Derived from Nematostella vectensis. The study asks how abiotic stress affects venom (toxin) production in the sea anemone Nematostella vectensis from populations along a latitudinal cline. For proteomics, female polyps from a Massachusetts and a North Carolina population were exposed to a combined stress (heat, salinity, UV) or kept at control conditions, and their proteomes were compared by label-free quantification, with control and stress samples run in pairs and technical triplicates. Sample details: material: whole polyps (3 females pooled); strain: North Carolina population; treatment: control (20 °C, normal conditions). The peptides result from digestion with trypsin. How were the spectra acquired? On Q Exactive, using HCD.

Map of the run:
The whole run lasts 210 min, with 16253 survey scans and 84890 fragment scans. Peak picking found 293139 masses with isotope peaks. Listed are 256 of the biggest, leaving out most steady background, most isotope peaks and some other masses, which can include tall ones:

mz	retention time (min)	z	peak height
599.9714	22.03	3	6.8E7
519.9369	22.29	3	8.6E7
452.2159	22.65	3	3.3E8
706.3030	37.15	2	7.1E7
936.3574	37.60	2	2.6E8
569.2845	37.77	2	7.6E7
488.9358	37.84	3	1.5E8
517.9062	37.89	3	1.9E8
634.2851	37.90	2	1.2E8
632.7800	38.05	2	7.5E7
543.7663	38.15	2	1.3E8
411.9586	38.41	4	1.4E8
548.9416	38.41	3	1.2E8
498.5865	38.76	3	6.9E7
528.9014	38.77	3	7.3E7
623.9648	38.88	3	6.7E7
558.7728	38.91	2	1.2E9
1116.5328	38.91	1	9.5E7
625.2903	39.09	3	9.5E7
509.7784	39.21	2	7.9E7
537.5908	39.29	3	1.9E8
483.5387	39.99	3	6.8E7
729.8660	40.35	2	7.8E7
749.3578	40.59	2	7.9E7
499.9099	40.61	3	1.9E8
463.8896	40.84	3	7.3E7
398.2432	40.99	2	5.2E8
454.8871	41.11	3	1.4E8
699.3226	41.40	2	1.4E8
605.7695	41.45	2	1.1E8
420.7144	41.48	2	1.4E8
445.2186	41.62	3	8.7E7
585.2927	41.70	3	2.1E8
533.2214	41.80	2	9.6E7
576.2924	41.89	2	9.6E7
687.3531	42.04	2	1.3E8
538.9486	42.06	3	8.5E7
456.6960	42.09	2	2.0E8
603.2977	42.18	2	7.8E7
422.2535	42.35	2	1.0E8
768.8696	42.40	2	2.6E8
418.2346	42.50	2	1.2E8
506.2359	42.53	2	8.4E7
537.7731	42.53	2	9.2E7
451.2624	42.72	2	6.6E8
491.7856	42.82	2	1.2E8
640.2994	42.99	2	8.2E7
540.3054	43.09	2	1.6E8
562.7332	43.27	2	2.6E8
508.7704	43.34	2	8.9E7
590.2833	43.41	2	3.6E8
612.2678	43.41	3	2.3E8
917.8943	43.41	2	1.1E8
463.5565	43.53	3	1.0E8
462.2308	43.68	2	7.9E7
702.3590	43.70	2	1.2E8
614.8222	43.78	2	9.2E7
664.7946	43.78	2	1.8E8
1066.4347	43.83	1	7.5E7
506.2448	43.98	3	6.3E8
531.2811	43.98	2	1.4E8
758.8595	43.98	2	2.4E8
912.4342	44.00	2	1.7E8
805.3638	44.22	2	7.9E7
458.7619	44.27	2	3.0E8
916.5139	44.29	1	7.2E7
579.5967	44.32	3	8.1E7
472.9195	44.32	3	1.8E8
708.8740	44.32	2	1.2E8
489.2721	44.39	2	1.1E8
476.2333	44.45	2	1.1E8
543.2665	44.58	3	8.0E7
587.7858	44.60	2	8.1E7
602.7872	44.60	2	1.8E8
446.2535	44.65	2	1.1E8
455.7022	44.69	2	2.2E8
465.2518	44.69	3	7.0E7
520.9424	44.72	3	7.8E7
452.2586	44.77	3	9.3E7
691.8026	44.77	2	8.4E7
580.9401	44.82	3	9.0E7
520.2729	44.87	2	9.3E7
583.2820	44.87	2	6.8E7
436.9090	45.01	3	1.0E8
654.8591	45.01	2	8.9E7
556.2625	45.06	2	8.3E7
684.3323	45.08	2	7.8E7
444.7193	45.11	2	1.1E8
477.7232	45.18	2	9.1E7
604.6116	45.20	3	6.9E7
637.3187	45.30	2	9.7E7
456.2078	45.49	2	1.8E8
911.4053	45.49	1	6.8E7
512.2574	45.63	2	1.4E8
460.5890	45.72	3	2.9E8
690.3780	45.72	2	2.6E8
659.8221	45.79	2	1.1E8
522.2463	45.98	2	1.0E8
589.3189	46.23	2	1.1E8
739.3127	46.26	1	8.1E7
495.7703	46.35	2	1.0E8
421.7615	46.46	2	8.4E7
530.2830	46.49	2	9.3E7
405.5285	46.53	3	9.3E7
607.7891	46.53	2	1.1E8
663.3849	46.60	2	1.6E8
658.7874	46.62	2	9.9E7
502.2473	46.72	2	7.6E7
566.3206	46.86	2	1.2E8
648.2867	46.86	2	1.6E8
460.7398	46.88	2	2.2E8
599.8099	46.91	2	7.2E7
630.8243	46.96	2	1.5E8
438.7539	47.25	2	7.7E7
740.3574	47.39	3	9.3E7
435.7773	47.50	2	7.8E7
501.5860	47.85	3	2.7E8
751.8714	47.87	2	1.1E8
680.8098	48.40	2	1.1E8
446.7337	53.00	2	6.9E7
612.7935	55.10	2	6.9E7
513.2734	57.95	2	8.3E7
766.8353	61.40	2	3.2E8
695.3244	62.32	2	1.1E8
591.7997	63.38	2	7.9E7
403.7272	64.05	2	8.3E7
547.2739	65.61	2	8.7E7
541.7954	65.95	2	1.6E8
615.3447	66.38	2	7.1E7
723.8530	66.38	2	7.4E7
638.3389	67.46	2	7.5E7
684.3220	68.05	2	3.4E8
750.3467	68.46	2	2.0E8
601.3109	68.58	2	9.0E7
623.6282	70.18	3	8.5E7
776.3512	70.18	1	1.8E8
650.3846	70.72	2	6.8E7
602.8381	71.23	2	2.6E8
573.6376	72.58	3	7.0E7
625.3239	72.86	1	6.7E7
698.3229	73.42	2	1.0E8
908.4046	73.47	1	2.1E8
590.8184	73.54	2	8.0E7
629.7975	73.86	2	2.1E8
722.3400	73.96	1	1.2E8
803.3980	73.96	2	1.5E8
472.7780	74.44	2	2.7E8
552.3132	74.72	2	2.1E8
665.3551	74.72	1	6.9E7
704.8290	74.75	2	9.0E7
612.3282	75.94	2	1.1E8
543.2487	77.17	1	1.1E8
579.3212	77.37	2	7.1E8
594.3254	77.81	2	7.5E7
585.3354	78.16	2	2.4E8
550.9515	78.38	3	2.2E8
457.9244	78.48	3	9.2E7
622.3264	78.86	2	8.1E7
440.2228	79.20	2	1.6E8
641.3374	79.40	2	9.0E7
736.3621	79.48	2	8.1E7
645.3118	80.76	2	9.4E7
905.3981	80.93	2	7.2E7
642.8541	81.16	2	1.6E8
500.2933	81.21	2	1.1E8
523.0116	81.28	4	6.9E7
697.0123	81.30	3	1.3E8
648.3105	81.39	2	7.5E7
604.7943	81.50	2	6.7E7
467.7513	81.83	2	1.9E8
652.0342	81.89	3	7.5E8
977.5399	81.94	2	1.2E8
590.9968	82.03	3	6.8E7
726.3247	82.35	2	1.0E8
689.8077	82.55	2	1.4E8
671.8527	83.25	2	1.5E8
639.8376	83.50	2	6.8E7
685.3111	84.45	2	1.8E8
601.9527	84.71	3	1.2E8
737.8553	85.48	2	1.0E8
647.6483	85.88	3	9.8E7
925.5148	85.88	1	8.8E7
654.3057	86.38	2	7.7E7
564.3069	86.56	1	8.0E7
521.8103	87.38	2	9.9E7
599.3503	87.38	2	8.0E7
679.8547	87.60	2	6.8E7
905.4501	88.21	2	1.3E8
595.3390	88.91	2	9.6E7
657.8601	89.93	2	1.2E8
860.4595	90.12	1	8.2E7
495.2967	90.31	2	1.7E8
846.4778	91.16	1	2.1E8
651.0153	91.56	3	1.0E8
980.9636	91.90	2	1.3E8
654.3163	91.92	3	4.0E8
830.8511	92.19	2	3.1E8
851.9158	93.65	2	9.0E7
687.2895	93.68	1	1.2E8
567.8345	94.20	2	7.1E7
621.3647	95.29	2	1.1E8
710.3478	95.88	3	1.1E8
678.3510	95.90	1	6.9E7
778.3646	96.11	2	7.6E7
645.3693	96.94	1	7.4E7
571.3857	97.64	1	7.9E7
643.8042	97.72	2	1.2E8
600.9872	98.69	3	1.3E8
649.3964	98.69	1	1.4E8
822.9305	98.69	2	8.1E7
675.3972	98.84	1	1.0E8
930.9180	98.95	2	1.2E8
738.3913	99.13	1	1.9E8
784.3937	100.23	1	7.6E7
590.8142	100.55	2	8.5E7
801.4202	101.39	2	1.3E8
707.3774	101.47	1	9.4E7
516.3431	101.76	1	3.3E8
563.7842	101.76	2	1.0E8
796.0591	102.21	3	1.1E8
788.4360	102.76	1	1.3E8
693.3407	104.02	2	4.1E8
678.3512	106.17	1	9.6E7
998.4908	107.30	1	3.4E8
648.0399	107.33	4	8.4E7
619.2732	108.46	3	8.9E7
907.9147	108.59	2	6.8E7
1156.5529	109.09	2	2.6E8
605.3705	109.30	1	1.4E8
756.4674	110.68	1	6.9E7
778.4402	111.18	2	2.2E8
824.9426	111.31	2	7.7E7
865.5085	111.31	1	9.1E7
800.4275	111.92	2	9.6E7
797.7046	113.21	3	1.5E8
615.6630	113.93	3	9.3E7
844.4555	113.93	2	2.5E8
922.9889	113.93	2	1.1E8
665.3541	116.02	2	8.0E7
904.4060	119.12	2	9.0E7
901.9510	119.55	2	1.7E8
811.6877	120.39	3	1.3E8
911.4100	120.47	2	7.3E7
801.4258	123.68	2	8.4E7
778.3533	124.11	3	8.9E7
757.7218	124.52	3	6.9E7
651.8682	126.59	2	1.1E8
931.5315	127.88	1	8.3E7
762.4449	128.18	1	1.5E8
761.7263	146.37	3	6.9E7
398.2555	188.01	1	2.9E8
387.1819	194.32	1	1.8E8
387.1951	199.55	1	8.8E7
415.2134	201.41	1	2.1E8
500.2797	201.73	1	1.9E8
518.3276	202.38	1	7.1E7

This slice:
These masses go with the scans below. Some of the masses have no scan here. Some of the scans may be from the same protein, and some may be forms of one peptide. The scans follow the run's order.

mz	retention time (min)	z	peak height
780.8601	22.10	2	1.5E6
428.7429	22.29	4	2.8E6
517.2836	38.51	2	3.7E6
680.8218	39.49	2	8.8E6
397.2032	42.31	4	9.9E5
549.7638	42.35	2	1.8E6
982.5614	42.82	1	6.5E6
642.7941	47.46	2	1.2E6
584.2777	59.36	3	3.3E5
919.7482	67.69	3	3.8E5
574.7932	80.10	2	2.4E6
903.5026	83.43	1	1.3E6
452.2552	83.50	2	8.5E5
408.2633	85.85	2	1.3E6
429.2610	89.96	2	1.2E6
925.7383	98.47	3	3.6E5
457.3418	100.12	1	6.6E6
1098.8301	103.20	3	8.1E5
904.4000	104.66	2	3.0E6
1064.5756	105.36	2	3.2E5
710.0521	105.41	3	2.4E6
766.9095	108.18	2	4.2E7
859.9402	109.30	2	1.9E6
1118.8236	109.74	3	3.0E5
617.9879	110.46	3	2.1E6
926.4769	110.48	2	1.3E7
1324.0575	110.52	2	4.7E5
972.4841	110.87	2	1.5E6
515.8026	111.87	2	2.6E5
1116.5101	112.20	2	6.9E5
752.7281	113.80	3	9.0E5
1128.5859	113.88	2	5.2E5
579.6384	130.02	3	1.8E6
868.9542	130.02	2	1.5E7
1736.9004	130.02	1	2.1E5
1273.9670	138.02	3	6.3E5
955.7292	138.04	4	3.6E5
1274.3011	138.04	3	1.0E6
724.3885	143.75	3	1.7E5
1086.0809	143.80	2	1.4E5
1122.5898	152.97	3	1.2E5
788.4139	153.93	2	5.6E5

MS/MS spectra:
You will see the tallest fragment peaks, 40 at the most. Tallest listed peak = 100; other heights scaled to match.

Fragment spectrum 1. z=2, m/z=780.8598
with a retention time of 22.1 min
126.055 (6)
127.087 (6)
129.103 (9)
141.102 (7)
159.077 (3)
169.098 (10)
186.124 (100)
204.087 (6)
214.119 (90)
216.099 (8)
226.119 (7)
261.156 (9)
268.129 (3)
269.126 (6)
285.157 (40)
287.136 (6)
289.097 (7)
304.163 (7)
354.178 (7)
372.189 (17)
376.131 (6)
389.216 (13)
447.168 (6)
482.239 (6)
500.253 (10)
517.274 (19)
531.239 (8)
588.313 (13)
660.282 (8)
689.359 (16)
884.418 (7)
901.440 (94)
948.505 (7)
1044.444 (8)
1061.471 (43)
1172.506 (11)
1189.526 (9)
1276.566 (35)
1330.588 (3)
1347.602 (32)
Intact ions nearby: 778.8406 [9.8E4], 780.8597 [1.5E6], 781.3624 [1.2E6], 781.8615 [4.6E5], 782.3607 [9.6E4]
Plausible peptides:
1) NVASQC(+57.02)PDTAQQNK [99%]
Protein: Talin (NEMVEDRAFT_v1g159935, A7RL15)
Assigned peaks:
129.103	y1-H2O
159.077	int. AS
186.124	a2
214.119	b2
216.099	int. SQ
261.156	y2
268.129	b3-NH3
269.126	int. ASQ-H2O
285.157	b3
287.136	int. ASQ
289.097	int. QC(+57.02)
354.178	b4-H2O
372.189	b4
376.131	int. SQC(+57.02)
389.216	y3
447.168	int. ASQC(+57.02)
482.239	b5-H2O
500.253	b5
517.274	y4
531.239	y9^2
588.313	y5
660.282	b6
689.359	y6
884.418	y8-NH3
901.440	y8
1044.444	b10
1061.471	y9
1172.506	b11
1189.526	y10
1276.566	y11
1347.602	y12

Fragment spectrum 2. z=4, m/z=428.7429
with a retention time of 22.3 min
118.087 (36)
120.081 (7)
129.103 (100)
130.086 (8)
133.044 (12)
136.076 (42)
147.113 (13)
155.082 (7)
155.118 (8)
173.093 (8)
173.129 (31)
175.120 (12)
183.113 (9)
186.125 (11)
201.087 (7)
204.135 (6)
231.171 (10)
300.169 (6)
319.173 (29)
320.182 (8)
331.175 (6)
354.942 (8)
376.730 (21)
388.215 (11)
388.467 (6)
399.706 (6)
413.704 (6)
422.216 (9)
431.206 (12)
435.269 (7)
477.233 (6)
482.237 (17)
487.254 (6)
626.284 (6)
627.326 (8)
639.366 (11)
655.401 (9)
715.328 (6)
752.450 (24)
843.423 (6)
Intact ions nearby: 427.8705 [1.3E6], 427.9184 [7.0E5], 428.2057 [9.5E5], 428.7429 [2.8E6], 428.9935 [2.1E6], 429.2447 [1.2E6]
Plausible peptides:
1) AEGKEEAPGKKPMLVK [60%]
Protein: 60S ribosomal protein L7a (NEMVEDRAFT_v1g236492, A7RN14), if the peptide is right
Assigned peaks:
129.103	y1-H2O
130.086	y1-NH3
147.113	y1
173.093	a2
201.087	b2
626.284	b6-H2O
715.328	b7

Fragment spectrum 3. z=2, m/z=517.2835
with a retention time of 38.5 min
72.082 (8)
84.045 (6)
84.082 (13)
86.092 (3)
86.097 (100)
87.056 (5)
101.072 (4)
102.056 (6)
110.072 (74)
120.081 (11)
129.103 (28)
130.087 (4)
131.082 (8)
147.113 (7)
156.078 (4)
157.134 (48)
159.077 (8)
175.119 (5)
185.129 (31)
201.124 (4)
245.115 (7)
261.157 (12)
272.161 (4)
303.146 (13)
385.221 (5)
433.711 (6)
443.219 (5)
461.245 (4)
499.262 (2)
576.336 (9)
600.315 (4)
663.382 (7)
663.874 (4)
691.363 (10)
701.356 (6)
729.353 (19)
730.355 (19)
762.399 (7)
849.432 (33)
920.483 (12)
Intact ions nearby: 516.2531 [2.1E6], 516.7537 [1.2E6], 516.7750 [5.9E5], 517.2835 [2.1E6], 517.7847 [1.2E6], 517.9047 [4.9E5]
Plausible peptides:
1) LASADTTLNK [99%]
Protein: VWFA domain-containing protein (NEMVEDRAFT_v1g242423, A7S2L7)
Assigned peaks:
84.082	K-NH3 immonium
86.097	L/I immonium
87.056	N immonium
129.103	y1-H2O
130.087	y1-NH3
131.082	int. AS-CO
147.113	y1
157.134	a2
159.077	int. AS
185.129	b2
261.157	y2
272.161	b3
576.336	y5
691.363	y6
762.399	y7
849.432	y8

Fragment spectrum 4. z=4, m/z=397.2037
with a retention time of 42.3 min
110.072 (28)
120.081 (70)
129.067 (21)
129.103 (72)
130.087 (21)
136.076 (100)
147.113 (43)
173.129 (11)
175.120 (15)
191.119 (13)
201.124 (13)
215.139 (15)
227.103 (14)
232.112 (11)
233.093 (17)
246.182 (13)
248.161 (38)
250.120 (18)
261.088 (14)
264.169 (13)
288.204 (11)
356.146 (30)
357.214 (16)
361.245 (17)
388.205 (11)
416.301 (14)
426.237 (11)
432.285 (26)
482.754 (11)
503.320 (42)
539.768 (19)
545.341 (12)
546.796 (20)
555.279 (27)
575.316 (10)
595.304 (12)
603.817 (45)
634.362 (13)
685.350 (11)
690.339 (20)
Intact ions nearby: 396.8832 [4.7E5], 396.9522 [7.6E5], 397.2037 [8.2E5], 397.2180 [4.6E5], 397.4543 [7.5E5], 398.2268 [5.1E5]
Plausible peptides:
1) TNYNERFDEIRK isolated at M+1 [98%]
Protein: 60S ribosomal protein L7a (NEMVEDRAFT_v1g236492, A7RN14)
Assigned peaks:
120.081	F immonium
129.103	y1-H2O
130.087	y1-NH3
136.076	Y immonium
147.113	y1
264.169	y4-H2O^2
416.301	y3
545.341	y4
546.796	y8^2
595.304	y9-NH3^2
603.817	y9^2
685.350	y10^2

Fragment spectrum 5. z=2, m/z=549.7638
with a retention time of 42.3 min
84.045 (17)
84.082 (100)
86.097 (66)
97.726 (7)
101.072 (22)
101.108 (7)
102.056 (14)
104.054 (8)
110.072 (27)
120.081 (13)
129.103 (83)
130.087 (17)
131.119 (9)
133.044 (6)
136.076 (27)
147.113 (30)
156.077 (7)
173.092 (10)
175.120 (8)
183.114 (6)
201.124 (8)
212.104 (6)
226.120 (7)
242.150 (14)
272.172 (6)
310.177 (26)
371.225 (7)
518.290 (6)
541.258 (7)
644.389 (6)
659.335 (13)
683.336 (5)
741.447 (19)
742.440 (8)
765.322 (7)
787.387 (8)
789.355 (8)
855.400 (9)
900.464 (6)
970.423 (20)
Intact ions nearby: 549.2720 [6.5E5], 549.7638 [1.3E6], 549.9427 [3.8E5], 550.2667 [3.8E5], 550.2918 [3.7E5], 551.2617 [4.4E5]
Plausible peptides:
1) KDGDMLEYK [99%]
Protein: Talin (NEMVEDRAFT_v1g159935, A7RL15)
Assigned peaks:
84.045	E-H2O immonium
84.082	K-NH3 immonium
86.097	L/I immonium
101.108	a1
102.056	E immonium
104.054	M immonium
129.103	y1-H2O
130.087	y1-NH3
136.076	Y immonium
147.113	y1
226.120	b2-H2O
310.177	y2
683.336	y5
789.355	b7
855.400	y7
970.423	y8

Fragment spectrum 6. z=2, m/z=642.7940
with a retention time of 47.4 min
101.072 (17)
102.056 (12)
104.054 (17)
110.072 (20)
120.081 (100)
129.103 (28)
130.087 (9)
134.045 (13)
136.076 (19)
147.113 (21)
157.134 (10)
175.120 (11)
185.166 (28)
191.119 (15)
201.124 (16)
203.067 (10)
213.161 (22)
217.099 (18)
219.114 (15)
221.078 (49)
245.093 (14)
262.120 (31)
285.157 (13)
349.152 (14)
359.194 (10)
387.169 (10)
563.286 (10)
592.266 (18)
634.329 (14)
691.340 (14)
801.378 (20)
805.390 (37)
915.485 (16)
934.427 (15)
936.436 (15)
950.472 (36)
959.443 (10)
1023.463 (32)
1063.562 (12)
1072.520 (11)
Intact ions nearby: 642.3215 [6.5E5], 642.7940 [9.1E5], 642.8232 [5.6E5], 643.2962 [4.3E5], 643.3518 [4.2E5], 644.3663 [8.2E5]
Plausible peptides:
1) FNSMGNAGEMVK [99%]
Protein: Talin (NEMVEDRAFT_v1g159935, A7RL15)
Assigned peaks:
102.056	E immonium
104.054	M immonium
120.081	F immonium
129.103	y1-H2O
130.087	y1-NH3
147.113	y1
245.093	b2-NH3
262.120	b2
349.152	b3
563.286	y5
634.329	y6
805.390	y8
936.436	y9
1023.463	y10

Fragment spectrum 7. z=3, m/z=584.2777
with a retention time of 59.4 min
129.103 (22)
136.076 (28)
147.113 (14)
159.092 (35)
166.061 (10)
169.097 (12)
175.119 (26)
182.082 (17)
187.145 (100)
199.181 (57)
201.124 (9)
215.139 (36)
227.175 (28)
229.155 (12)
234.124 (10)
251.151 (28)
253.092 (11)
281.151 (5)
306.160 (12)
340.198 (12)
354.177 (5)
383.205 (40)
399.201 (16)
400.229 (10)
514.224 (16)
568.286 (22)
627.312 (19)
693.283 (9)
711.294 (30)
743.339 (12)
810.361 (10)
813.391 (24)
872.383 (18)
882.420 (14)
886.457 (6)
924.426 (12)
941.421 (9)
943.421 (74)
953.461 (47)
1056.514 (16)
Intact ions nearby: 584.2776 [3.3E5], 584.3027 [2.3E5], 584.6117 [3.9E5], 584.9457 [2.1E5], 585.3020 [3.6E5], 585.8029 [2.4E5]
Plausible peptides:
1) LHTEDDVQWLDHDK [99%]
Protein: Talin (NEMVEDRAFT_v1g159935, A7RL15)
Assigned peaks:
129.103	y1-H2O
147.113	y1
159.092	W immonium
251.151	b2
399.201	y3
514.224	y4
627.312	y5
693.283	b6-H2O
711.294	b6
810.361	b7
813.391	y6
924.426	y7-NH3

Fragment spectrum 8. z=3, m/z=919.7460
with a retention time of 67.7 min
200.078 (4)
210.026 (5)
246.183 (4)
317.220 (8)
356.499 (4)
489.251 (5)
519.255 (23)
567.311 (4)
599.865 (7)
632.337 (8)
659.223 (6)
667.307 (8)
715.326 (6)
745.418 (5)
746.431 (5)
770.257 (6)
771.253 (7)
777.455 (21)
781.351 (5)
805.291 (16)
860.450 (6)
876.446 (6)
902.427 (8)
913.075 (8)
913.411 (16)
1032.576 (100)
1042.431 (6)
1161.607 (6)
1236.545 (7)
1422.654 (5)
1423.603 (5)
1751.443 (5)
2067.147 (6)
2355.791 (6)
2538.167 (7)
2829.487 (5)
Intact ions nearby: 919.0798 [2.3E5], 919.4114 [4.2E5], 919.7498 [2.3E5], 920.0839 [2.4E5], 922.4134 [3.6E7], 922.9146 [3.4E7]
Plausible peptides:
1) EGGERPTEGEKYGETC(+57.02)DDILGATDR isolated at M+2 [90%]
Protein: Talin (NEMVEDRAFT_v1g159935, A7RL15)
Assigned peaks:
519.255	y5
632.337	y6
667.307	b12^2
745.418	y7
860.450	y8
913.075	precursor-H2O^3
913.411	b9
1042.431	b10
1236.545	y11

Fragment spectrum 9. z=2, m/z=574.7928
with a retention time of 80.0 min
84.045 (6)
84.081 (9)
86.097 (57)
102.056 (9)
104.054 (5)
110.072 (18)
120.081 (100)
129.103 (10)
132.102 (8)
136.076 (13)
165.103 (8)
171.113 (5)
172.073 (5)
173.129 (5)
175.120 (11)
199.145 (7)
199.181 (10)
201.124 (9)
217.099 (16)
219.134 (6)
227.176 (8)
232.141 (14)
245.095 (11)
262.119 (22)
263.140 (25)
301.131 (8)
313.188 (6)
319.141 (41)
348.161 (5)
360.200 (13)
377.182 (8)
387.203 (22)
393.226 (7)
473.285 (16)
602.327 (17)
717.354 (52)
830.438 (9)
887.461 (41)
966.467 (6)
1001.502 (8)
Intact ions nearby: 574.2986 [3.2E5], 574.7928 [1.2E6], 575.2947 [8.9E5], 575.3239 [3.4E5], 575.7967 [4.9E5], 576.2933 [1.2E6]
Plausible peptides:
1) FNGLDELQGR [99%]
Protein: Talin (NEMVEDRAFT_v1g159935, A7RL15)
Assigned peaks:
84.045	E-H2O immonium
86.097	L/I immonium
102.056	E immonium
120.081	F immonium
171.113	int. GL
172.073	int. NG
175.120	y1
232.141	y2
245.095	b2-NH3
262.119	b2
301.131	b3-H2O
319.141	b3
360.200	y3
473.285	y4
602.327	y5
717.354	y6
830.438	y7
887.461	y8
1001.502	y9

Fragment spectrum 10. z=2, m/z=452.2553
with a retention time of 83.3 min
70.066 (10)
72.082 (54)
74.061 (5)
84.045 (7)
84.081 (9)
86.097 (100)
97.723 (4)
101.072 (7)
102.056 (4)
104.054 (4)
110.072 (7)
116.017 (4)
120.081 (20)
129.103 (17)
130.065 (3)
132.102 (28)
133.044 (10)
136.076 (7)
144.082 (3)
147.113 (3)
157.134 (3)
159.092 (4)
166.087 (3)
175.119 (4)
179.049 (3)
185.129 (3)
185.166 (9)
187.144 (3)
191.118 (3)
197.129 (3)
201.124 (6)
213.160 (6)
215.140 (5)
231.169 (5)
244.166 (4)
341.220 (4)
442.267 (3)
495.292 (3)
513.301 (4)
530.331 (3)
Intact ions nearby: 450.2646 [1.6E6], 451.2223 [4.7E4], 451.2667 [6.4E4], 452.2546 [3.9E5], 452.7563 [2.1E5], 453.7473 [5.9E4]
Plausible peptides:
1) LVQTAC(+57.02)VL [99%]
Protein: VWFA domain-containing protein (NEMVEDRAFT_v1g242423, A7S2L7)
Assigned peaks:
72.082	V immonium
74.061	T immonium
84.045	Q-NH3 immonium
86.097	L/I immonium
101.072	Q immonium
132.102	y1
133.044	C(cam) immonium
185.166	a2
213.160	b2
231.169	y2
341.220	b3
442.267	b4
495.292	b5-H2O
513.301	b5

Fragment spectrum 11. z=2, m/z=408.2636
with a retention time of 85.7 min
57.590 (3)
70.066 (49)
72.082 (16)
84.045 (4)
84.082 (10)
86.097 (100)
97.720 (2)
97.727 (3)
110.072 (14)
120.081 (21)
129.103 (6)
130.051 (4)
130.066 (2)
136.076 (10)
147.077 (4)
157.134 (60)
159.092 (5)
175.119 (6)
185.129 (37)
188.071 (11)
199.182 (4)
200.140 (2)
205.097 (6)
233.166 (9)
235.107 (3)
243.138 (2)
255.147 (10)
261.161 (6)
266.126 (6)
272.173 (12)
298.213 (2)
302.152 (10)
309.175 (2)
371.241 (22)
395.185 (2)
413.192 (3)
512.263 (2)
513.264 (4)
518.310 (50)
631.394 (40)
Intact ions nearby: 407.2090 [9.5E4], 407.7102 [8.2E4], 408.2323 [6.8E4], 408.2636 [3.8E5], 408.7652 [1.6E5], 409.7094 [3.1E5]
Plausible peptides: unknown

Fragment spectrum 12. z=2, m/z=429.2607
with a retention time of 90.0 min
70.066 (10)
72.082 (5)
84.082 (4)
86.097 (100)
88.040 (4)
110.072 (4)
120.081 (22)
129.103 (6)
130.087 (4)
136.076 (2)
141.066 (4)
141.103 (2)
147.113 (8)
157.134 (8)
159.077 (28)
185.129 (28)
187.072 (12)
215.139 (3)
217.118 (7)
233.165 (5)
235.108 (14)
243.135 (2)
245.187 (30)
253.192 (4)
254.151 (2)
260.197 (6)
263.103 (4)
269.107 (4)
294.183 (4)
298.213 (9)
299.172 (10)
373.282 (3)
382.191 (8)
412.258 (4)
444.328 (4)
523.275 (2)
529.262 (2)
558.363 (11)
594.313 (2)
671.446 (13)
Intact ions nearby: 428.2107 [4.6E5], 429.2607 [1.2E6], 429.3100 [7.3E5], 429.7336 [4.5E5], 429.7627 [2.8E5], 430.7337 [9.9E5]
Plausible peptides:
1) DALNALLK [99%]
Protein: Talin (NEMVEDRAFT_v1g159935, A7RL15)
Assigned peaks:
84.082	K-NH3 immonium
86.097	L/I immonium
88.040	a1
129.103	y1-H2O
130.087	y1-NH3
147.113	y1
157.134	int. AL-CO
159.077	a2
185.129	int. AL
187.072	b2
260.197	y2
298.213	int. ALL
299.172	int. ALN
373.282	y3
412.258	int. LNAL
558.363	y5
671.446	y6

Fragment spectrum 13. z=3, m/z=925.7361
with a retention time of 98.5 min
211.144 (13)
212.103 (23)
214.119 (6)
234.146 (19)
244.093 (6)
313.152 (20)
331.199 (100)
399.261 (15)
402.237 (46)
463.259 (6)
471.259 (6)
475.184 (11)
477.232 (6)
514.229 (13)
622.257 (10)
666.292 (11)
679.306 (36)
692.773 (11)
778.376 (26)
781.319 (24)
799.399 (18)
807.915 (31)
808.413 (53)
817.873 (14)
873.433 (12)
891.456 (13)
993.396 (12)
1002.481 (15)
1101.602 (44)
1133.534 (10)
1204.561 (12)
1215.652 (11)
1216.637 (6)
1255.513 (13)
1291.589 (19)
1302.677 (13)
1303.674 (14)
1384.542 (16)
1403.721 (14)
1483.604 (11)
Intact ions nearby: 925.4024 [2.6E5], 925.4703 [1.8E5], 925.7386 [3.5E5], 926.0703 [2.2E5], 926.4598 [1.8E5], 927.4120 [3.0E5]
Plausible peptides:
1) KGMEGYDPDFDEVSAMEEDQVAPSK isolated at M+1 [99%]
Protein: Talin (NEMVEDRAFT_v1g159935, A7RL15)
Assigned peaks:
234.146	y2
244.093	int. DQ
331.199	y3
402.237	y4
475.184	int. DPDF
666.292	b6
692.773	b12^2
781.319	b7
817.873	y15^2
873.433	y8
993.396	b9
1002.481	y9
1133.534	y10
1204.561	y11
1255.513	b11
1291.589	y12
1384.542	b12
1483.604	b13

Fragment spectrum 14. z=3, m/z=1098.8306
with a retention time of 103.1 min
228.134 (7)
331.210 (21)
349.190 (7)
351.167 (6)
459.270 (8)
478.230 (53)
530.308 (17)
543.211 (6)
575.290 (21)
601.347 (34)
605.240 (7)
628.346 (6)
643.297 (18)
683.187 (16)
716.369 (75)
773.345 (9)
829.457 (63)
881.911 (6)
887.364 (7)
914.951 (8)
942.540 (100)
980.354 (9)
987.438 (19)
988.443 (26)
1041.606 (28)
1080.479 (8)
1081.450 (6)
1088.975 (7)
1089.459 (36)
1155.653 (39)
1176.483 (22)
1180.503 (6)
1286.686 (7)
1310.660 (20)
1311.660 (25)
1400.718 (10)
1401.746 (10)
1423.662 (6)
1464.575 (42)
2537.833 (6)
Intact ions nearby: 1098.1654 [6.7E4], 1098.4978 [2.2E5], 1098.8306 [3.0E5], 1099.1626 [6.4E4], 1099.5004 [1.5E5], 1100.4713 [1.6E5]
Plausible peptides:
1) AVEDTEGAC(+57.02)KGAC(+57.02)DPDSENMNVLIDAAQGVR isolated at M+2 [90%]
Protein: Talin (NEMVEDRAFT_v1g159935, A7RL15)
Assigned peaks:
331.210	y3
459.270	y4
530.308	y5
543.211	int. PDSEN
601.347	y6
716.369	y7
773.345	b8
829.457	y8
914.951	y17^2
942.540	y9
1041.606	y10
1155.653	y11
1286.686	y12
1400.718	y13
1464.575	b14

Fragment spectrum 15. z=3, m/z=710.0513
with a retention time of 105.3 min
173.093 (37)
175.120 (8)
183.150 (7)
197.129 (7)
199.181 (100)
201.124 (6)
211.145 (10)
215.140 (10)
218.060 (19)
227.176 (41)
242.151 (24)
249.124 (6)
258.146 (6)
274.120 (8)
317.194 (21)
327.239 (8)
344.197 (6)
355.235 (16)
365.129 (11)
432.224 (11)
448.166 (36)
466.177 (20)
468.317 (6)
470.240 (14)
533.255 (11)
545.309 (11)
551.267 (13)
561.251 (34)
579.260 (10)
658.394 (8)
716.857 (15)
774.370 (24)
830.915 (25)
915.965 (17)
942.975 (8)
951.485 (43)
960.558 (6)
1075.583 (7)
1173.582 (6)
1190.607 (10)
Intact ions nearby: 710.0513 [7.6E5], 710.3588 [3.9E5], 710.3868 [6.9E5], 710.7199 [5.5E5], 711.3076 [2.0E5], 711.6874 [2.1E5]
Plausible peptides:
1) LIAGLLDNQDDSSKLLDAAR [99%]
Protein: Talin (NEMVEDRAFT_v1g159935, A7RL15)
Assigned peaks:
175.120	y1
199.181	a2
227.176	b2
242.151	int. IAG
317.194	y3
327.239	a4
355.235	b4
432.224	y4
468.317	b5
545.309	y5
658.394	y6
716.857	y13^2
774.370	y14^2
830.915	y15^2
915.965	y17^2
942.975	y18-NH3^2
951.485	y18^2
960.558	y9
1075.583	y10
1173.582	y11-NH3
1190.607	y11

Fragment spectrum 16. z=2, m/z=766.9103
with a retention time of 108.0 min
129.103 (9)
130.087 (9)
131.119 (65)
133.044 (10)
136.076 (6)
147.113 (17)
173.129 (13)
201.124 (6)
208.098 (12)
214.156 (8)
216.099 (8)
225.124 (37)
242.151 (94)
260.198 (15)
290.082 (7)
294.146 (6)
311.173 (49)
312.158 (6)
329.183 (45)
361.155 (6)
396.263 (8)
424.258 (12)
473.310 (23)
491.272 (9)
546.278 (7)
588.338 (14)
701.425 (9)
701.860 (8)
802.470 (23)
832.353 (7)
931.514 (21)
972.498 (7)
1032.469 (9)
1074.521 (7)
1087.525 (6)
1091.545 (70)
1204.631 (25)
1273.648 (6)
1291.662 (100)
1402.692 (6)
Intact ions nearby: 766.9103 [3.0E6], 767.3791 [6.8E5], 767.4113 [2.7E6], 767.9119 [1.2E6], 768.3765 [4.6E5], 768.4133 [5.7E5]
Plausible peptides:
1) LQSIC(+57.02)ETLDNVIK [99%]
Protein: VWFA domain-containing protein (NEMVEDRAFT_v1g242423, A7S2L7)
Assigned peaks:
129.103	y1-H2O
130.087	y1-NH3
133.044	C(cam) immonium
147.113	y1
173.129	int. SI-CO
201.124	int. SI
214.156	a2
216.099	int. QS
225.124	b2-NH3
242.151	b2
260.198	y2
290.082	int. C(+57.02)E
311.173	b3-H2O
312.158	b3-NH3
329.183	b3
361.155	int. SIC(+57.02)
424.258	b4-H2O
473.310	y4
546.278	y9^2
588.338	y5
701.425	y6
802.470	y7
931.514	y8
1074.521	y9-NH3
1091.545	y9
1204.631	y10
1273.648	y11-H2O
1291.662	y11
1402.692	y12-NH3

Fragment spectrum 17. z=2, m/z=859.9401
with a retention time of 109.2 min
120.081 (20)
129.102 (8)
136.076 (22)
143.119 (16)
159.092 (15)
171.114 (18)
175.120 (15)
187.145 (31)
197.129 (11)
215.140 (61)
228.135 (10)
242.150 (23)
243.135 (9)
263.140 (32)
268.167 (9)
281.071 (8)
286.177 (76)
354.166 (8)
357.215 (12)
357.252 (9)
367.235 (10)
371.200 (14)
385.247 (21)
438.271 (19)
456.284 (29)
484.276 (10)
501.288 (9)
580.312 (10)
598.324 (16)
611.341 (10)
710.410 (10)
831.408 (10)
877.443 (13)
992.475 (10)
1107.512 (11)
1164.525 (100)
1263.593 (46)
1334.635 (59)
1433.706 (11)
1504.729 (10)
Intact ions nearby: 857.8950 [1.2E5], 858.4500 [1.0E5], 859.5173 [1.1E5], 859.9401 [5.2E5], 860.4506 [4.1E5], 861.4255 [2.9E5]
Plausible peptides:
1) TLAVAVGDDSMLELER [99%]
Protein: VWFA domain-containing protein (NEMVEDRAFT_v1g242423, A7S2L7)
Assigned peaks:
143.119	int. AV-CO
171.114	int. AV
175.120	y1
187.145	a2
197.129	b2-H2O
215.140	b2
228.135	int. AVG
242.150	int. AVA
243.135	int. LE
268.167	b3-H2O
286.177	b3
357.252	a4
367.235	b4-H2O
385.247	b4
438.271	b5-H2O
456.284	b5
877.443	y7
992.475	y8
1107.512	y9
1164.525	y10
1263.593	y11
1334.635	y12
1433.706	y13
1504.729	y14

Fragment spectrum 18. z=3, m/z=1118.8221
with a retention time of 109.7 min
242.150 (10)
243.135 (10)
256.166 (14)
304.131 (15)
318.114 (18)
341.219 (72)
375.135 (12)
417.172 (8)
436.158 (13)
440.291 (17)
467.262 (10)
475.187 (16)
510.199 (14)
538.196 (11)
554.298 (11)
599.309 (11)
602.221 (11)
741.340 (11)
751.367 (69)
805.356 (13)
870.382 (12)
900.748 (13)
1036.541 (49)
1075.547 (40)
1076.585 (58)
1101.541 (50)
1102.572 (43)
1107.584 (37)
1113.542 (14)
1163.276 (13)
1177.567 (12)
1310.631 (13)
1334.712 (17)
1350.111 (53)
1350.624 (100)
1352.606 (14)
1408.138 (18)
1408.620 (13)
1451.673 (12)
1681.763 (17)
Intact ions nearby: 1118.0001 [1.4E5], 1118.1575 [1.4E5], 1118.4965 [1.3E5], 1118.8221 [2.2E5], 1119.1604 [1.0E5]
Plausible peptides:
1) GMEGYDPDFDEVSAMEEDQVAPSKGTYLDR isolated at M+3 [60%]
Protein: Talin (NEMVEDRAFT_v1g159935, A7RL15), if the peptide is right
Assigned peaks:
318.114	b3
375.135	b4
475.187	int. DPDF
538.196	b5
554.298	y10^2
1036.541	y9
1107.584	y10
1334.712	y12
1350.111	y24^2
1350.624	y24^2 iso1

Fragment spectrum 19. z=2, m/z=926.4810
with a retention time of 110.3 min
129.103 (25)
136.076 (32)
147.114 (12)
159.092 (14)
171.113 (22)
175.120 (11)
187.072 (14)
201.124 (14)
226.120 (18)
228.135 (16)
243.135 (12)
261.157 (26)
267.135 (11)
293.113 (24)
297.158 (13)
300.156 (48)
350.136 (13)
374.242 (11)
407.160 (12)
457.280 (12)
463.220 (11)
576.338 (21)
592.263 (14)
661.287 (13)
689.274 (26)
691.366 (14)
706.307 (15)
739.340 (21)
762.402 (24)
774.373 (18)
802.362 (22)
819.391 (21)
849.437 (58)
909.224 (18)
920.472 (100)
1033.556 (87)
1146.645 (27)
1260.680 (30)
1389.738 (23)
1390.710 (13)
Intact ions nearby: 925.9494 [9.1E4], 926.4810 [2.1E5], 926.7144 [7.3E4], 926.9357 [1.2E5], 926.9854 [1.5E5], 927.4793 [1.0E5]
Compared with scan 3, the neutral mass is about 818.39 Da heavier. Recurring here: that scan's y1, y2, y5, y6, y7 and y8.
Plausible peptides:
1) LGEYENLLASADTTLNK [99%]
Protein: VWFA domain-containing protein (NEMVEDRAFT_v1g242423, A7S2L7)
Assigned peaks:
129.103	y1-H2O
136.076	Y immonium
147.114	y1
171.113	b2
187.072	int. GE
228.135	int. NL
261.157	y2
293.113	int. EY
300.156	b3
350.136	int. GEY
374.242	y3
407.160	int. YEN
457.280	y4-H2O
463.220	b4
576.338	y5
592.263	b5
689.274	b6-NH3
691.366	y6
706.307	b6
762.402	y7
802.362	b7-NH3
819.391	b7
849.437	y8
920.472	y9
1033.556	y10
1146.645	y11
1260.680	y12
1389.738	y13

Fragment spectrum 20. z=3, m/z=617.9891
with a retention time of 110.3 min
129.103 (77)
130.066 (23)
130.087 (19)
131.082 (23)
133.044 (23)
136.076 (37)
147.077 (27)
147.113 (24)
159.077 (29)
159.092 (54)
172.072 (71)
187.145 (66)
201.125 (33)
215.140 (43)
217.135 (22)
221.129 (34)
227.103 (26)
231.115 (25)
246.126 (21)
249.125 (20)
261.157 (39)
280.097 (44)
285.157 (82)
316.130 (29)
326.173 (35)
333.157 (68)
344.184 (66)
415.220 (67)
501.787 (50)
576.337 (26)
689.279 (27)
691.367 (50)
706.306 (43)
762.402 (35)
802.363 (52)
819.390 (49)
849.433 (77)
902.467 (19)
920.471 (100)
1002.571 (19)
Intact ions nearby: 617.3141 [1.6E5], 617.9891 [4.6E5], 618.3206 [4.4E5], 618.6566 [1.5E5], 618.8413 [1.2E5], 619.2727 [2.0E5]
Same neutral mass as scan 19, at another charge and at about the same time. Shared peaks include scan 19's b7, y1, y2, y5, y6, y7, y8 and y9.
Plausible peptides:
1) LGEYENLLASADTTLNK [99%]
Protein: VWFA domain-containing protein (NEMVEDRAFT_v1g242423, A7S2L7)
Assigned peaks:
129.103	y1-H2O
130.087	y1-NH3
131.082	y2^2
136.076	Y immonium
147.113	y1
261.157	y2
576.337	y5
689.279	b6-NH3
691.367	y6
706.306	b6
762.402	y7
802.363	b7-NH3
819.390	b7
849.433	y8
902.467	y9-H2O
920.471	y9

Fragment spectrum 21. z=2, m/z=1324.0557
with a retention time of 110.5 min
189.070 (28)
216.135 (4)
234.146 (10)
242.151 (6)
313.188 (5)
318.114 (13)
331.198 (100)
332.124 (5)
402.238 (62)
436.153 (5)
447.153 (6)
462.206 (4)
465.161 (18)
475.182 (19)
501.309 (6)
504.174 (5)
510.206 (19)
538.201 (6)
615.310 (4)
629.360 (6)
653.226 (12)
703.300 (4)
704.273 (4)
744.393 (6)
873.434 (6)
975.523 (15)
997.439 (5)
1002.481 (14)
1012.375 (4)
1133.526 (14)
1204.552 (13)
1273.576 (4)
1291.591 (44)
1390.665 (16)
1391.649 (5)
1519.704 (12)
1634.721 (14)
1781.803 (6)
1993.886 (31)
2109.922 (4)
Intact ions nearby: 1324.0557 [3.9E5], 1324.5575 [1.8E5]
Plausible peptides:
1) GMEGYDPDFDEVSAMEEDQVAPSK isolated at M+1 [99%]
Protein: Talin (NEMVEDRAFT_v1g159935, A7RL15)
Assigned peaks:
189.070	b2
216.135	y2-H2O
234.146	y2
313.188	y3-H2O
318.114	b3
331.198	y3
402.238	y4
465.161	int. EGYD
475.182	int. DPDF
501.309	y5
510.206	a5
538.201	b5
629.360	y6
653.226	b6
703.300	int. PDFDEV
744.393	y7
873.434	y8
997.439	y18^2
1002.481	y9
1012.375	b9
1133.526	y10
1204.552	y11
1273.576	y12-H2O
1291.591	y12
1390.665	y13
1519.704	y14
1634.721	y15
1781.803	y16
1993.886	y18

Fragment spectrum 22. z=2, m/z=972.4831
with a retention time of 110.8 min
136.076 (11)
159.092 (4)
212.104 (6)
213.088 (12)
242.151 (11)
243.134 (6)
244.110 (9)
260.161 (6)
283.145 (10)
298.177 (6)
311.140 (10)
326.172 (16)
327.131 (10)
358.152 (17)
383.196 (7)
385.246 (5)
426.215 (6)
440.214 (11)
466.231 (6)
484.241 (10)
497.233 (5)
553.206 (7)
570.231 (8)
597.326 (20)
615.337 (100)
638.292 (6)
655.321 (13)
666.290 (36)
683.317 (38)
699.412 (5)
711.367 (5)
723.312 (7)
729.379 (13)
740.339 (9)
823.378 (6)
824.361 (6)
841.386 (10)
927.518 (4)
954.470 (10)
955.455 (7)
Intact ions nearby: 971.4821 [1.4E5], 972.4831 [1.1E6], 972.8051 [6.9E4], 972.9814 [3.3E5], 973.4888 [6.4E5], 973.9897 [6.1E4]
Plausible peptides:
1) YFYSDQNVDIKDPVQL [80%]
Protein: Talin (NEMVEDRAFT_v1g159935, A7RL15), if the peptide is right
Assigned peaks:
136.076	Y immonium
242.151	y2-H2O
243.134	y2-NH3
260.161	y2
283.145	a2
311.140	b2
699.412	y6
927.518	y8

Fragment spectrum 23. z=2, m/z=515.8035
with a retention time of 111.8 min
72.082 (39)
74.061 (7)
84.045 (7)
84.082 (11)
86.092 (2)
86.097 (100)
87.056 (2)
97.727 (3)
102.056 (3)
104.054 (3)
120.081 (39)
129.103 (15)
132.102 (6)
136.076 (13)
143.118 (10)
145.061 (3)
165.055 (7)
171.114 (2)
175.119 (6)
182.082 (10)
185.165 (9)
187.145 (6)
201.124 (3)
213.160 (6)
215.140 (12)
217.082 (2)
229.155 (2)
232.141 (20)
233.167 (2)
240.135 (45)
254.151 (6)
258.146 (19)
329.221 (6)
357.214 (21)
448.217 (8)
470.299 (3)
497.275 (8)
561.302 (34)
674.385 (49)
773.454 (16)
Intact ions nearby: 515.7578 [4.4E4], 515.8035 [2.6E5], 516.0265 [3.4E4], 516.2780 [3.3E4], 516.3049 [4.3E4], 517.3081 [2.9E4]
Plausible peptides:
1) (+43.01)-TLVIITDGR [90%]
Protein: VWFA domain-containing protein (NEMVEDRAFT_v1g242423, A7S2L7)
Assigned peaks:
72.082	V immonium
74.061	T immonium
86.097	L/I immonium
145.061	b1
175.119	y1
185.165	int. LV-CO
187.145	int. IT-CO
213.160	int. LV
215.140	int. IT
217.082	int. TD
232.141	y2
240.135	b2-H2O
258.146	b2
329.221	a3
357.214	b3
448.217	y4
470.299	b4
561.302	y5
674.385	y6
773.454	y7

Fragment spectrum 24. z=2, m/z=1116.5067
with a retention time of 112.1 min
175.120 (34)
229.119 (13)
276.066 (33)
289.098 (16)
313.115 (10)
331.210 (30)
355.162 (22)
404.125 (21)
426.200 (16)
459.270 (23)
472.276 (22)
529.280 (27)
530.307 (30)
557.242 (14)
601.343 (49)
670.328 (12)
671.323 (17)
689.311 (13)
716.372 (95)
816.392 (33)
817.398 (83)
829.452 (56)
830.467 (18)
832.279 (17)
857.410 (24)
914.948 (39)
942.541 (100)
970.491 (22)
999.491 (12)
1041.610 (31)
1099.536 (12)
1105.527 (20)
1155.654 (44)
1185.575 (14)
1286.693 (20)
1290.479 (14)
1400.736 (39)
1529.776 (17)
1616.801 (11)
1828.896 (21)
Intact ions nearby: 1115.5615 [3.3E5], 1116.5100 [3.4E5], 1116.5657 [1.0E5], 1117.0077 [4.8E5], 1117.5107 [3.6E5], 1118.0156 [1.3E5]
Plausible peptides:
1) GAC(+57.02)DPDSENMNVLIDAAQGVR [90%]
Protein: Talin (NEMVEDRAFT_v1g159935, A7RL15)
Assigned peaks:
175.120	y1
229.119	int. ID
276.066	int. C(+57.02)D
289.098	b3
331.210	y3
404.125	b4
459.270	y4
530.307	y5
601.343	y6
716.372	y7
829.452	y8
832.279	b8
914.948	y17^2
942.541	y9
1041.610	y10
1155.654	y11
1286.693	y12
1290.479	b12
1400.736	y13
1529.776	y14
1616.801	y15
1828.896	y17

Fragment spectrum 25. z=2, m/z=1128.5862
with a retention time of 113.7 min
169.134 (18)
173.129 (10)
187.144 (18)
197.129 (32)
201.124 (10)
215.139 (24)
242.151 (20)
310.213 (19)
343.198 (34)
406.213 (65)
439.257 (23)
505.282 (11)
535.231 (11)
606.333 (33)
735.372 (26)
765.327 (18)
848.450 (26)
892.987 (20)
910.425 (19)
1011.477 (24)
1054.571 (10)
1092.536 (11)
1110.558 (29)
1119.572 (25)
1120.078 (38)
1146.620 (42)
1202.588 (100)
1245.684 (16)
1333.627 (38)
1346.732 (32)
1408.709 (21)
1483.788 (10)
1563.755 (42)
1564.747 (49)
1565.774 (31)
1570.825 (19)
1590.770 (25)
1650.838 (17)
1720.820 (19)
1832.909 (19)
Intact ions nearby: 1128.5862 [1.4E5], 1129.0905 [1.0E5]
Plausible peptides:
1) TLQIDDSHTVGQILETVC(+57.02)VK [99%]
Protein: Talin (NEMVEDRAFT_v1g159935, A7RL15)
Assigned peaks:
173.129	int. TV-CO
187.144	a2
197.129	b2-H2O
201.124	int. TV
215.139	b2
242.151	int. LQ
343.198	b3
406.213	y3
439.257	b4-NH3
505.282	y4
606.333	y5
735.372	y6
848.450	y7
910.425	b8
1011.477	b9
1092.536	b10-H2O
1110.558	b10
1119.572	precursor-H2O^2
1120.078	precursor-NH3^2
1146.620	y10
1245.684	y11
1346.732	y12
1408.709	b13
1483.788	y13
1570.825	y14
1650.838	b15

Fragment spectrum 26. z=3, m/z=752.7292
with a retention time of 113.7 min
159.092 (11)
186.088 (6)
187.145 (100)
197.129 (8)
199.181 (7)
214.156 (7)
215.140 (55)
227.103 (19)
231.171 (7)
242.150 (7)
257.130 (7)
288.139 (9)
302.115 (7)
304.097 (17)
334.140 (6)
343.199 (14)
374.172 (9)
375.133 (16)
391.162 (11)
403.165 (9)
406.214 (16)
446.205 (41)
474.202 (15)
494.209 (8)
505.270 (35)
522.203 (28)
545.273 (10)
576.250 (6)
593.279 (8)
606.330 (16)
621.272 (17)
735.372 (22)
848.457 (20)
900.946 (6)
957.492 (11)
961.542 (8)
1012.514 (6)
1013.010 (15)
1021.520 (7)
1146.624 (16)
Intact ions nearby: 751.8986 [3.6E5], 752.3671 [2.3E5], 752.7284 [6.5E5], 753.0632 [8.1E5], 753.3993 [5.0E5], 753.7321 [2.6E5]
Same neutral mass as scan 25, in a different charge state and at about the same time. The peaks in common include that scan's b2, b3, y3, y5, y6, y7 and y10.
Plausible peptides:
1) TLQIDDSHTVGQILETVC(+57.02)VK [90%]
Protein: Talin (NEMVEDRAFT_v1g159935, A7RL15)
Assigned peaks:
186.088	int. GQ
187.145	a2
197.129	b2-H2O
214.156	int. LQ-CO
215.140	b2
242.150	int. LQ
343.199	b3
406.214	y3
606.330	y5
735.372	y6
848.457	y7
900.946	y16^2
957.492	y17^2
961.542	y8
1012.514	y18-H2O^2
1013.010	y18-NH3^2
1021.520	y18^2
1146.624	y10

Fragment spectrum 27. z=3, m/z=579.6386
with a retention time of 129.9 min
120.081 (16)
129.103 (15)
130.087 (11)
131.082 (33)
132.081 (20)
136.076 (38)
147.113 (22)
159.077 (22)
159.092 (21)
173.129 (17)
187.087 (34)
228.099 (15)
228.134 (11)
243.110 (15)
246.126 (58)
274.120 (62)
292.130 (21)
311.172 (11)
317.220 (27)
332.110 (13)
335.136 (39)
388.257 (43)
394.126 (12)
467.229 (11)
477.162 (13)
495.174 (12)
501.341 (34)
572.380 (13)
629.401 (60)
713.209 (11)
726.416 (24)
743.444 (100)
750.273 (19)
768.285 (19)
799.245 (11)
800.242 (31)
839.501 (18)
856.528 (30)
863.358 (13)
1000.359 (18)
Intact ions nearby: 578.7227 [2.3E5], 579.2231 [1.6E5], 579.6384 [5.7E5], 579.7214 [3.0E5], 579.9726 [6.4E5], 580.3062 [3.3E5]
Plausible peptides:
1) SWYDDTLLNGAIAGIK [99%]
Protein: VWFA domain-containing protein (NEMVEDRAFT_v1g242423, A7S2L7)
Assigned peaks:
129.103	y1-H2O
130.087	y1-NH3
136.076	Y immonium
147.113	y1
159.092	W immonium
228.134	int. LN
243.110	int. NGA
246.126	a2
274.120	b2
317.220	y3
332.110	int. DDT
388.257	y4
394.126	int. YDD
495.174	int. YDDT
501.341	y5
572.380	y6
629.401	y7
726.416	y8-NH3
743.444	y8
750.273	b6-H2O
768.285	b6
839.501	y9-NH3
856.528	y9
863.358	b7-H2O

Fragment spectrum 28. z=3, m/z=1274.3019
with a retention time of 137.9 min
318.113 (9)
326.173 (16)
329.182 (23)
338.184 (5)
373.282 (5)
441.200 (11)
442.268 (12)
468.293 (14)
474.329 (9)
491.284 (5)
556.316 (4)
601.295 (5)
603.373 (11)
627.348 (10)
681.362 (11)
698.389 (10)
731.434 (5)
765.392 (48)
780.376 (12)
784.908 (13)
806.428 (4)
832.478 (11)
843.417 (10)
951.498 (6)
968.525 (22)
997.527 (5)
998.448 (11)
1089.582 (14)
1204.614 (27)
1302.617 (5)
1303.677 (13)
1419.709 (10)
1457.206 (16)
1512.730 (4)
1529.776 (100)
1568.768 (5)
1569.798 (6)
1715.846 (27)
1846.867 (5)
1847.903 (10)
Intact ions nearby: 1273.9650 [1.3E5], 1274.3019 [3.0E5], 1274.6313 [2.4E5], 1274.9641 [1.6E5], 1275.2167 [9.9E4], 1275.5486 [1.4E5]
Plausible peptides:
1) SQLLNAAGNVGSSGAQLLEYMGEPEVDQETQETLLK isolated at M+1 [90%]
Protein: Talin (NEMVEDRAFT_v1g159935, A7RL15)
Assigned peaks:
318.113	int. MGE
326.173	int. PEV
329.182	b3
373.282	y3
441.200	int. PEVD
442.268	b4
474.329	y4
556.316	b5
603.373	y5
627.348	b6
681.362	b7-NH3
698.389	b7
731.434	y6
765.392	y13^2
832.478	y7
951.498	b10-NH3
968.525	b10
1089.582	y9
1204.614	y10
1302.617	y23-NH3^2
1303.677	y11
1512.730	y13-NH3
1529.776	y13
1715.846	y15
1846.867	y16

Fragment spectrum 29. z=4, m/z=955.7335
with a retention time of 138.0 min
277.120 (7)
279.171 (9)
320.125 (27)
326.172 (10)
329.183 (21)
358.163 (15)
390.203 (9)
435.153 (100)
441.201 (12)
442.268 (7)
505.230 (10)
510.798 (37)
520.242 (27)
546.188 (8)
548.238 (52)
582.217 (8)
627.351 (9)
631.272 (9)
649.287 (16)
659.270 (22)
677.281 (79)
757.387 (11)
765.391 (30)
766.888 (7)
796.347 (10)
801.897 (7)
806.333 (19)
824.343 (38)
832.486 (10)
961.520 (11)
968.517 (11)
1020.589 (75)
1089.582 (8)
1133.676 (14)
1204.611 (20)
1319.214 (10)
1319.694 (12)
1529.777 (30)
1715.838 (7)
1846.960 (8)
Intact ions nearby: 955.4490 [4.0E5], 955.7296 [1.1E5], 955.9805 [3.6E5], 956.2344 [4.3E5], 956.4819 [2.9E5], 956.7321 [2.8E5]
Plausible peptides:
1) SQLLNAAGNVGSSGAQLLEYMGEPEVDQETQETLLK [90%]
Protein: Talin (NEMVEDRAFT_v1g159935, A7RL15)
Assigned peaks:
329.183	b3
442.268	b4
627.351	b6
765.391	y13^2
832.486	y7
961.520	y8
968.517	b10
1089.582	y9
1204.611	y10
1529.777	y13
1715.838	y15

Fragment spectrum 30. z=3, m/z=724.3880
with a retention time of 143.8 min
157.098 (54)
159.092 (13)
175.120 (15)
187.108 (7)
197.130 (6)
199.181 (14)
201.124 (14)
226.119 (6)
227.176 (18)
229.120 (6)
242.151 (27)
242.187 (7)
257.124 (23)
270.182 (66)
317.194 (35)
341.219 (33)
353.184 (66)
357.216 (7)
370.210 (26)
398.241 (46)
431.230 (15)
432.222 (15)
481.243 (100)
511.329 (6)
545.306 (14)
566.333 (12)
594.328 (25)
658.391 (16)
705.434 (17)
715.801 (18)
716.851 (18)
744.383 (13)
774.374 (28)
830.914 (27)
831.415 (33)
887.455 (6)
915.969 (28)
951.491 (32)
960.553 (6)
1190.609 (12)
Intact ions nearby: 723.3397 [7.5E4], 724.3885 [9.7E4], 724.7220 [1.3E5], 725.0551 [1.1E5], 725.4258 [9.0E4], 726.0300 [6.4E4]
Compared with scan 15, this peptide measures about 43.01 Da heavier. Shared peaks include that scan's y6, y9, y11, y13^2, y14^2, y15^2, y17^2 and y18^2. Shifted by that mass: that scan's b2 to 270.182, b4 to 398.241, b5 to 511.329.
Plausible peptides:
1) (+43.01)-LIAGLLDNQDDSSKLLDAAR [90%]
Protein: Talin (NEMVEDRAFT_v1g159935, A7RL15)
Assigned peaks:
157.098	b1
175.120	y1
199.181	int. LL-CO
201.124	int. LD-CO
227.176	int. LL
229.120	int. LD
242.151	int. IAG
242.187	a2
270.182	b2
317.194	y3
341.219	b3
398.241	b4
432.222	y4
511.329	b5
545.306	y5
658.391	y6
716.851	y13^2
774.374	y14^2
830.914	y15^2
831.415	y15^2 iso1
887.455	y16^2
915.969	y17^2
951.491	y18^2
960.553	y9
1190.609	y11

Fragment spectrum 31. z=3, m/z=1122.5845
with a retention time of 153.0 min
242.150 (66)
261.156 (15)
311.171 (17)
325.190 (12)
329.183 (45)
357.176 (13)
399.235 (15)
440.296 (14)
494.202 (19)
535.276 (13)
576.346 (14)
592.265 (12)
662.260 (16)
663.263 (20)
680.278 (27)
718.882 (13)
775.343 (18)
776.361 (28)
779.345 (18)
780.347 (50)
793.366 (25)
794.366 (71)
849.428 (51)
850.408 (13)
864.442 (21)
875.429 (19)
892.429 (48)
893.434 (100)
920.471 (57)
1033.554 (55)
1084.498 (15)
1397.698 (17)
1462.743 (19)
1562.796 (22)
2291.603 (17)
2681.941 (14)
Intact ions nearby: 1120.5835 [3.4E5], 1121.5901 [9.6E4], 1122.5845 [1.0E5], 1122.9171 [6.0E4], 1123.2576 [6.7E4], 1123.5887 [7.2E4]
Relative to scan 19, the neutral mass is about 1513.78 Da heavier. The peaks in common include that scan's y2, y8, y9 and y10.
Plausible peptides:
1) LQSIC(+57.02)ETLDNVIKLGEYENLLASADTTLNK [90%]
Protein: VWFA domain-containing protein (NEMVEDRAFT_v1g242423, A7S2L7)
Assigned peaks:
242.150	b2
261.156	y2
311.171	b3-H2O
329.183	b3
357.176	int. ENL
849.428	y8
920.471	y9
1033.554	y10
1462.743	y26^2
1562.796	y28^2

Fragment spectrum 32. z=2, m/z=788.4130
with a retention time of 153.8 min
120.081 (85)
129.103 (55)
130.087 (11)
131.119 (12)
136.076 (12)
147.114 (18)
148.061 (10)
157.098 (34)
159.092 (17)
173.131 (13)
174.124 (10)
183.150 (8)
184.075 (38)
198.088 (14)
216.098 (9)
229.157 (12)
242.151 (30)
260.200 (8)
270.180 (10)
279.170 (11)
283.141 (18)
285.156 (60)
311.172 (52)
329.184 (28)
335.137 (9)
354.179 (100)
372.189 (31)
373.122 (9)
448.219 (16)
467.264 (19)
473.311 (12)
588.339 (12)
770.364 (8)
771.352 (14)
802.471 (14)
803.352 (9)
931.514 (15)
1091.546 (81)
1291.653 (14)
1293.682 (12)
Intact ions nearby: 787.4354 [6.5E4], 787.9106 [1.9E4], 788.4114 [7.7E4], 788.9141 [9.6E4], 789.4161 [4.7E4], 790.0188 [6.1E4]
Against scan 16, the neutral mass is about 43.01 Da heavier. The peaks in common include scan 16's y1, y2, y4, y5, y7, y8, y9 and y11. Shifted by that mass: that scan's b2 to 285.156, b3 to 372.189.
Plausible peptides:
1) (+43.01)-LQSIC(+57.02)ETLDNVIK [90%]
Protein: VWFA domain-containing protein (NEMVEDRAFT_v1g242423, A7S2L7)
Assigned peaks:
129.103	a1
130.087	y1-NH3
147.114	y1
157.098	b1
198.088	int. QS-H2O
216.098	int. QS
260.200	y2
285.156	b2
311.172	int. QSI-H2O
329.184	int. QSI
354.179	b3-H2O
372.189	b3
467.264	b4-H2O
473.311	y4
588.339	y5
802.471	y7
931.514	y8
1091.546	y9
1291.653	y11

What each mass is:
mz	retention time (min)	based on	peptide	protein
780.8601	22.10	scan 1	NVASQC(+57.02)PDTAQQNK	Talin (A7RL15)
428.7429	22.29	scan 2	AEGKEEAPGKKPMLVK (uncertain)	60S ribosomal protein L7a (A7RN14), if the peptide is right
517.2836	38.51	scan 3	LASADTTLNK	VWFA domain-containing protein (A7S2L7)
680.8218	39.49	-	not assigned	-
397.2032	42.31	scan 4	TNYNERFDEIRK isolated at M+1	60S ribosomal protein L7a (A7RN14)
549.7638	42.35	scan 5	KDGDMLEYK	Talin (A7RL15)
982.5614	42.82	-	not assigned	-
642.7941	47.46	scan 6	FNSMGNAGEMVK	Talin (A7RL15)
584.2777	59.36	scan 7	LHTEDDVQWLDHDK	Talin (A7RL15)
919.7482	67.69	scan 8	EGGERPTEGEKYGETC(+57.02)DDILGATDR isolated at M+2	Talin (A7RL15)
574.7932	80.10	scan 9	FNGLDELQGR	Talin (A7RL15)
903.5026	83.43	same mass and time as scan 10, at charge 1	LVQTAC(+57.02)VL	VWFA domain-containing protein (A7S2L7)
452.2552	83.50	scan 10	LVQTAC(+57.02)VL	VWFA domain-containing protein (A7S2L7)
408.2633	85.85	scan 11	not assigned	-
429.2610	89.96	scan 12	DALNALLK	Talin (A7RL15)
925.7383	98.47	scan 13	KGMEGYDPDFDEVSAMEEDQVAPSK isolated at M+1	Talin (A7RL15)
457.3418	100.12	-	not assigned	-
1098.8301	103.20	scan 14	AVEDTEGAC(+57.02)KGAC(+57.02)DPDSENMNVLIDAAQGVR isolated at M+2	Talin (A7RL15)
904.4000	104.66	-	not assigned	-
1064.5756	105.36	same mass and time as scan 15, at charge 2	LIAGLLDNQDDSSKLLDAAR	Talin (A7RL15)
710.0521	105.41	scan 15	LIAGLLDNQDDSSKLLDAAR	Talin (A7RL15)
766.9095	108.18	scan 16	LQSIC(+57.02)ETLDNVIK	VWFA domain-containing protein (A7S2L7)
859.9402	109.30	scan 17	TLAVAVGDDSMLELER	VWFA domain-containing protein (A7S2L7)
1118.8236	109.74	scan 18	GMEGYDPDFDEVSAMEEDQVAPSKGTYLDR isolated at M+3 (uncertain)	Talin (A7RL15), if the peptide is right
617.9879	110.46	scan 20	LGEYENLLASADTTLNK	VWFA domain-containing protein (A7S2L7)
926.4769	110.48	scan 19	LGEYENLLASADTTLNK	VWFA domain-containing protein (A7S2L7)
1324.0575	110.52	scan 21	GMEGYDPDFDEVSAMEEDQVAPSK isolated at M+1	Talin (A7RL15)
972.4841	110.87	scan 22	YFYSDQNVDIKDPVQL (uncertain)	Talin (A7RL15), if the peptide is right
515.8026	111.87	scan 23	(+43.01)-TLVIITDGR	VWFA domain-containing protein (A7S2L7)
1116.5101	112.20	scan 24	GAC(+57.02)DPDSENMNVLIDAAQGVR	Talin (A7RL15)
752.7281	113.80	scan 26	TLQIDDSHTVGQILETVC(+57.02)VK	Talin (A7RL15)
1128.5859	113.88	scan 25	TLQIDDSHTVGQILETVC(+57.02)VK	Talin (A7RL15)
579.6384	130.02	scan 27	SWYDDTLLNGAIAGIK	VWFA domain-containing protein (A7S2L7)
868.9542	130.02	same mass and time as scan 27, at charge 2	SWYDDTLLNGAIAGIK	VWFA domain-containing protein (A7S2L7)
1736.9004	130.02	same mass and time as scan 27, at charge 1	SWYDDTLLNGAIAGIK	VWFA domain-containing protein (A7S2L7)
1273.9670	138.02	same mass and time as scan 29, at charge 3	SQLLNAAGNVGSSGAQLLEYMGEPEVDQETQETLLK	Talin (A7RL15)
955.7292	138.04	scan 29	SQLLNAAGNVGSSGAQLLEYMGEPEVDQETQETLLK	Talin (A7RL15)
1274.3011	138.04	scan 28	SQLLNAAGNVGSSGAQLLEYMGEPEVDQETQETLLK isolated at M+1	Talin (A7RL15)
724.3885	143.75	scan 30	(+43.01)-LIAGLLDNQDDSSKLLDAAR	Talin (A7RL15)
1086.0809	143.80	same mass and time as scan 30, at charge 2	(+43.01)-LIAGLLDNQDDSSKLLDAAR	Talin (A7RL15)
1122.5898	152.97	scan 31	LQSIC(+57.02)ETLDNVIKLGEYENLLASADTTLNK	VWFA domain-containing protein (A7S2L7)
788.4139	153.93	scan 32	(+43.01)-LQSIC(+57.02)ETLDNVIK	VWFA domain-containing protein (A7S2L7)

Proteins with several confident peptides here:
- Scans 1, 5, 6, 7, 8, 9, 12, 13, 14, 15, 21, 24, 25, 26, 28, 29 and 30: 14 peptides of Talin (NEMVEDRAFT_v1g159935, A7RL15). These scans cover residues 75-83, 100-119, 176-189, 296-305, 414-438, 607-626, 651-686, 704-717, 762-800, 804-828 and 830-841 of its 2506 residues. Scans 18 and 22 may belong here too.
- Scans 3, 10, 16, 17, 19, 20, 23, 27, 31 and 32: 8 peptides of VWFA domain-containing protein (NEMVEDRAFT_v1g242423, A7S2L7). These scans cover residues 315-339 and 345-398 of its 398 residues.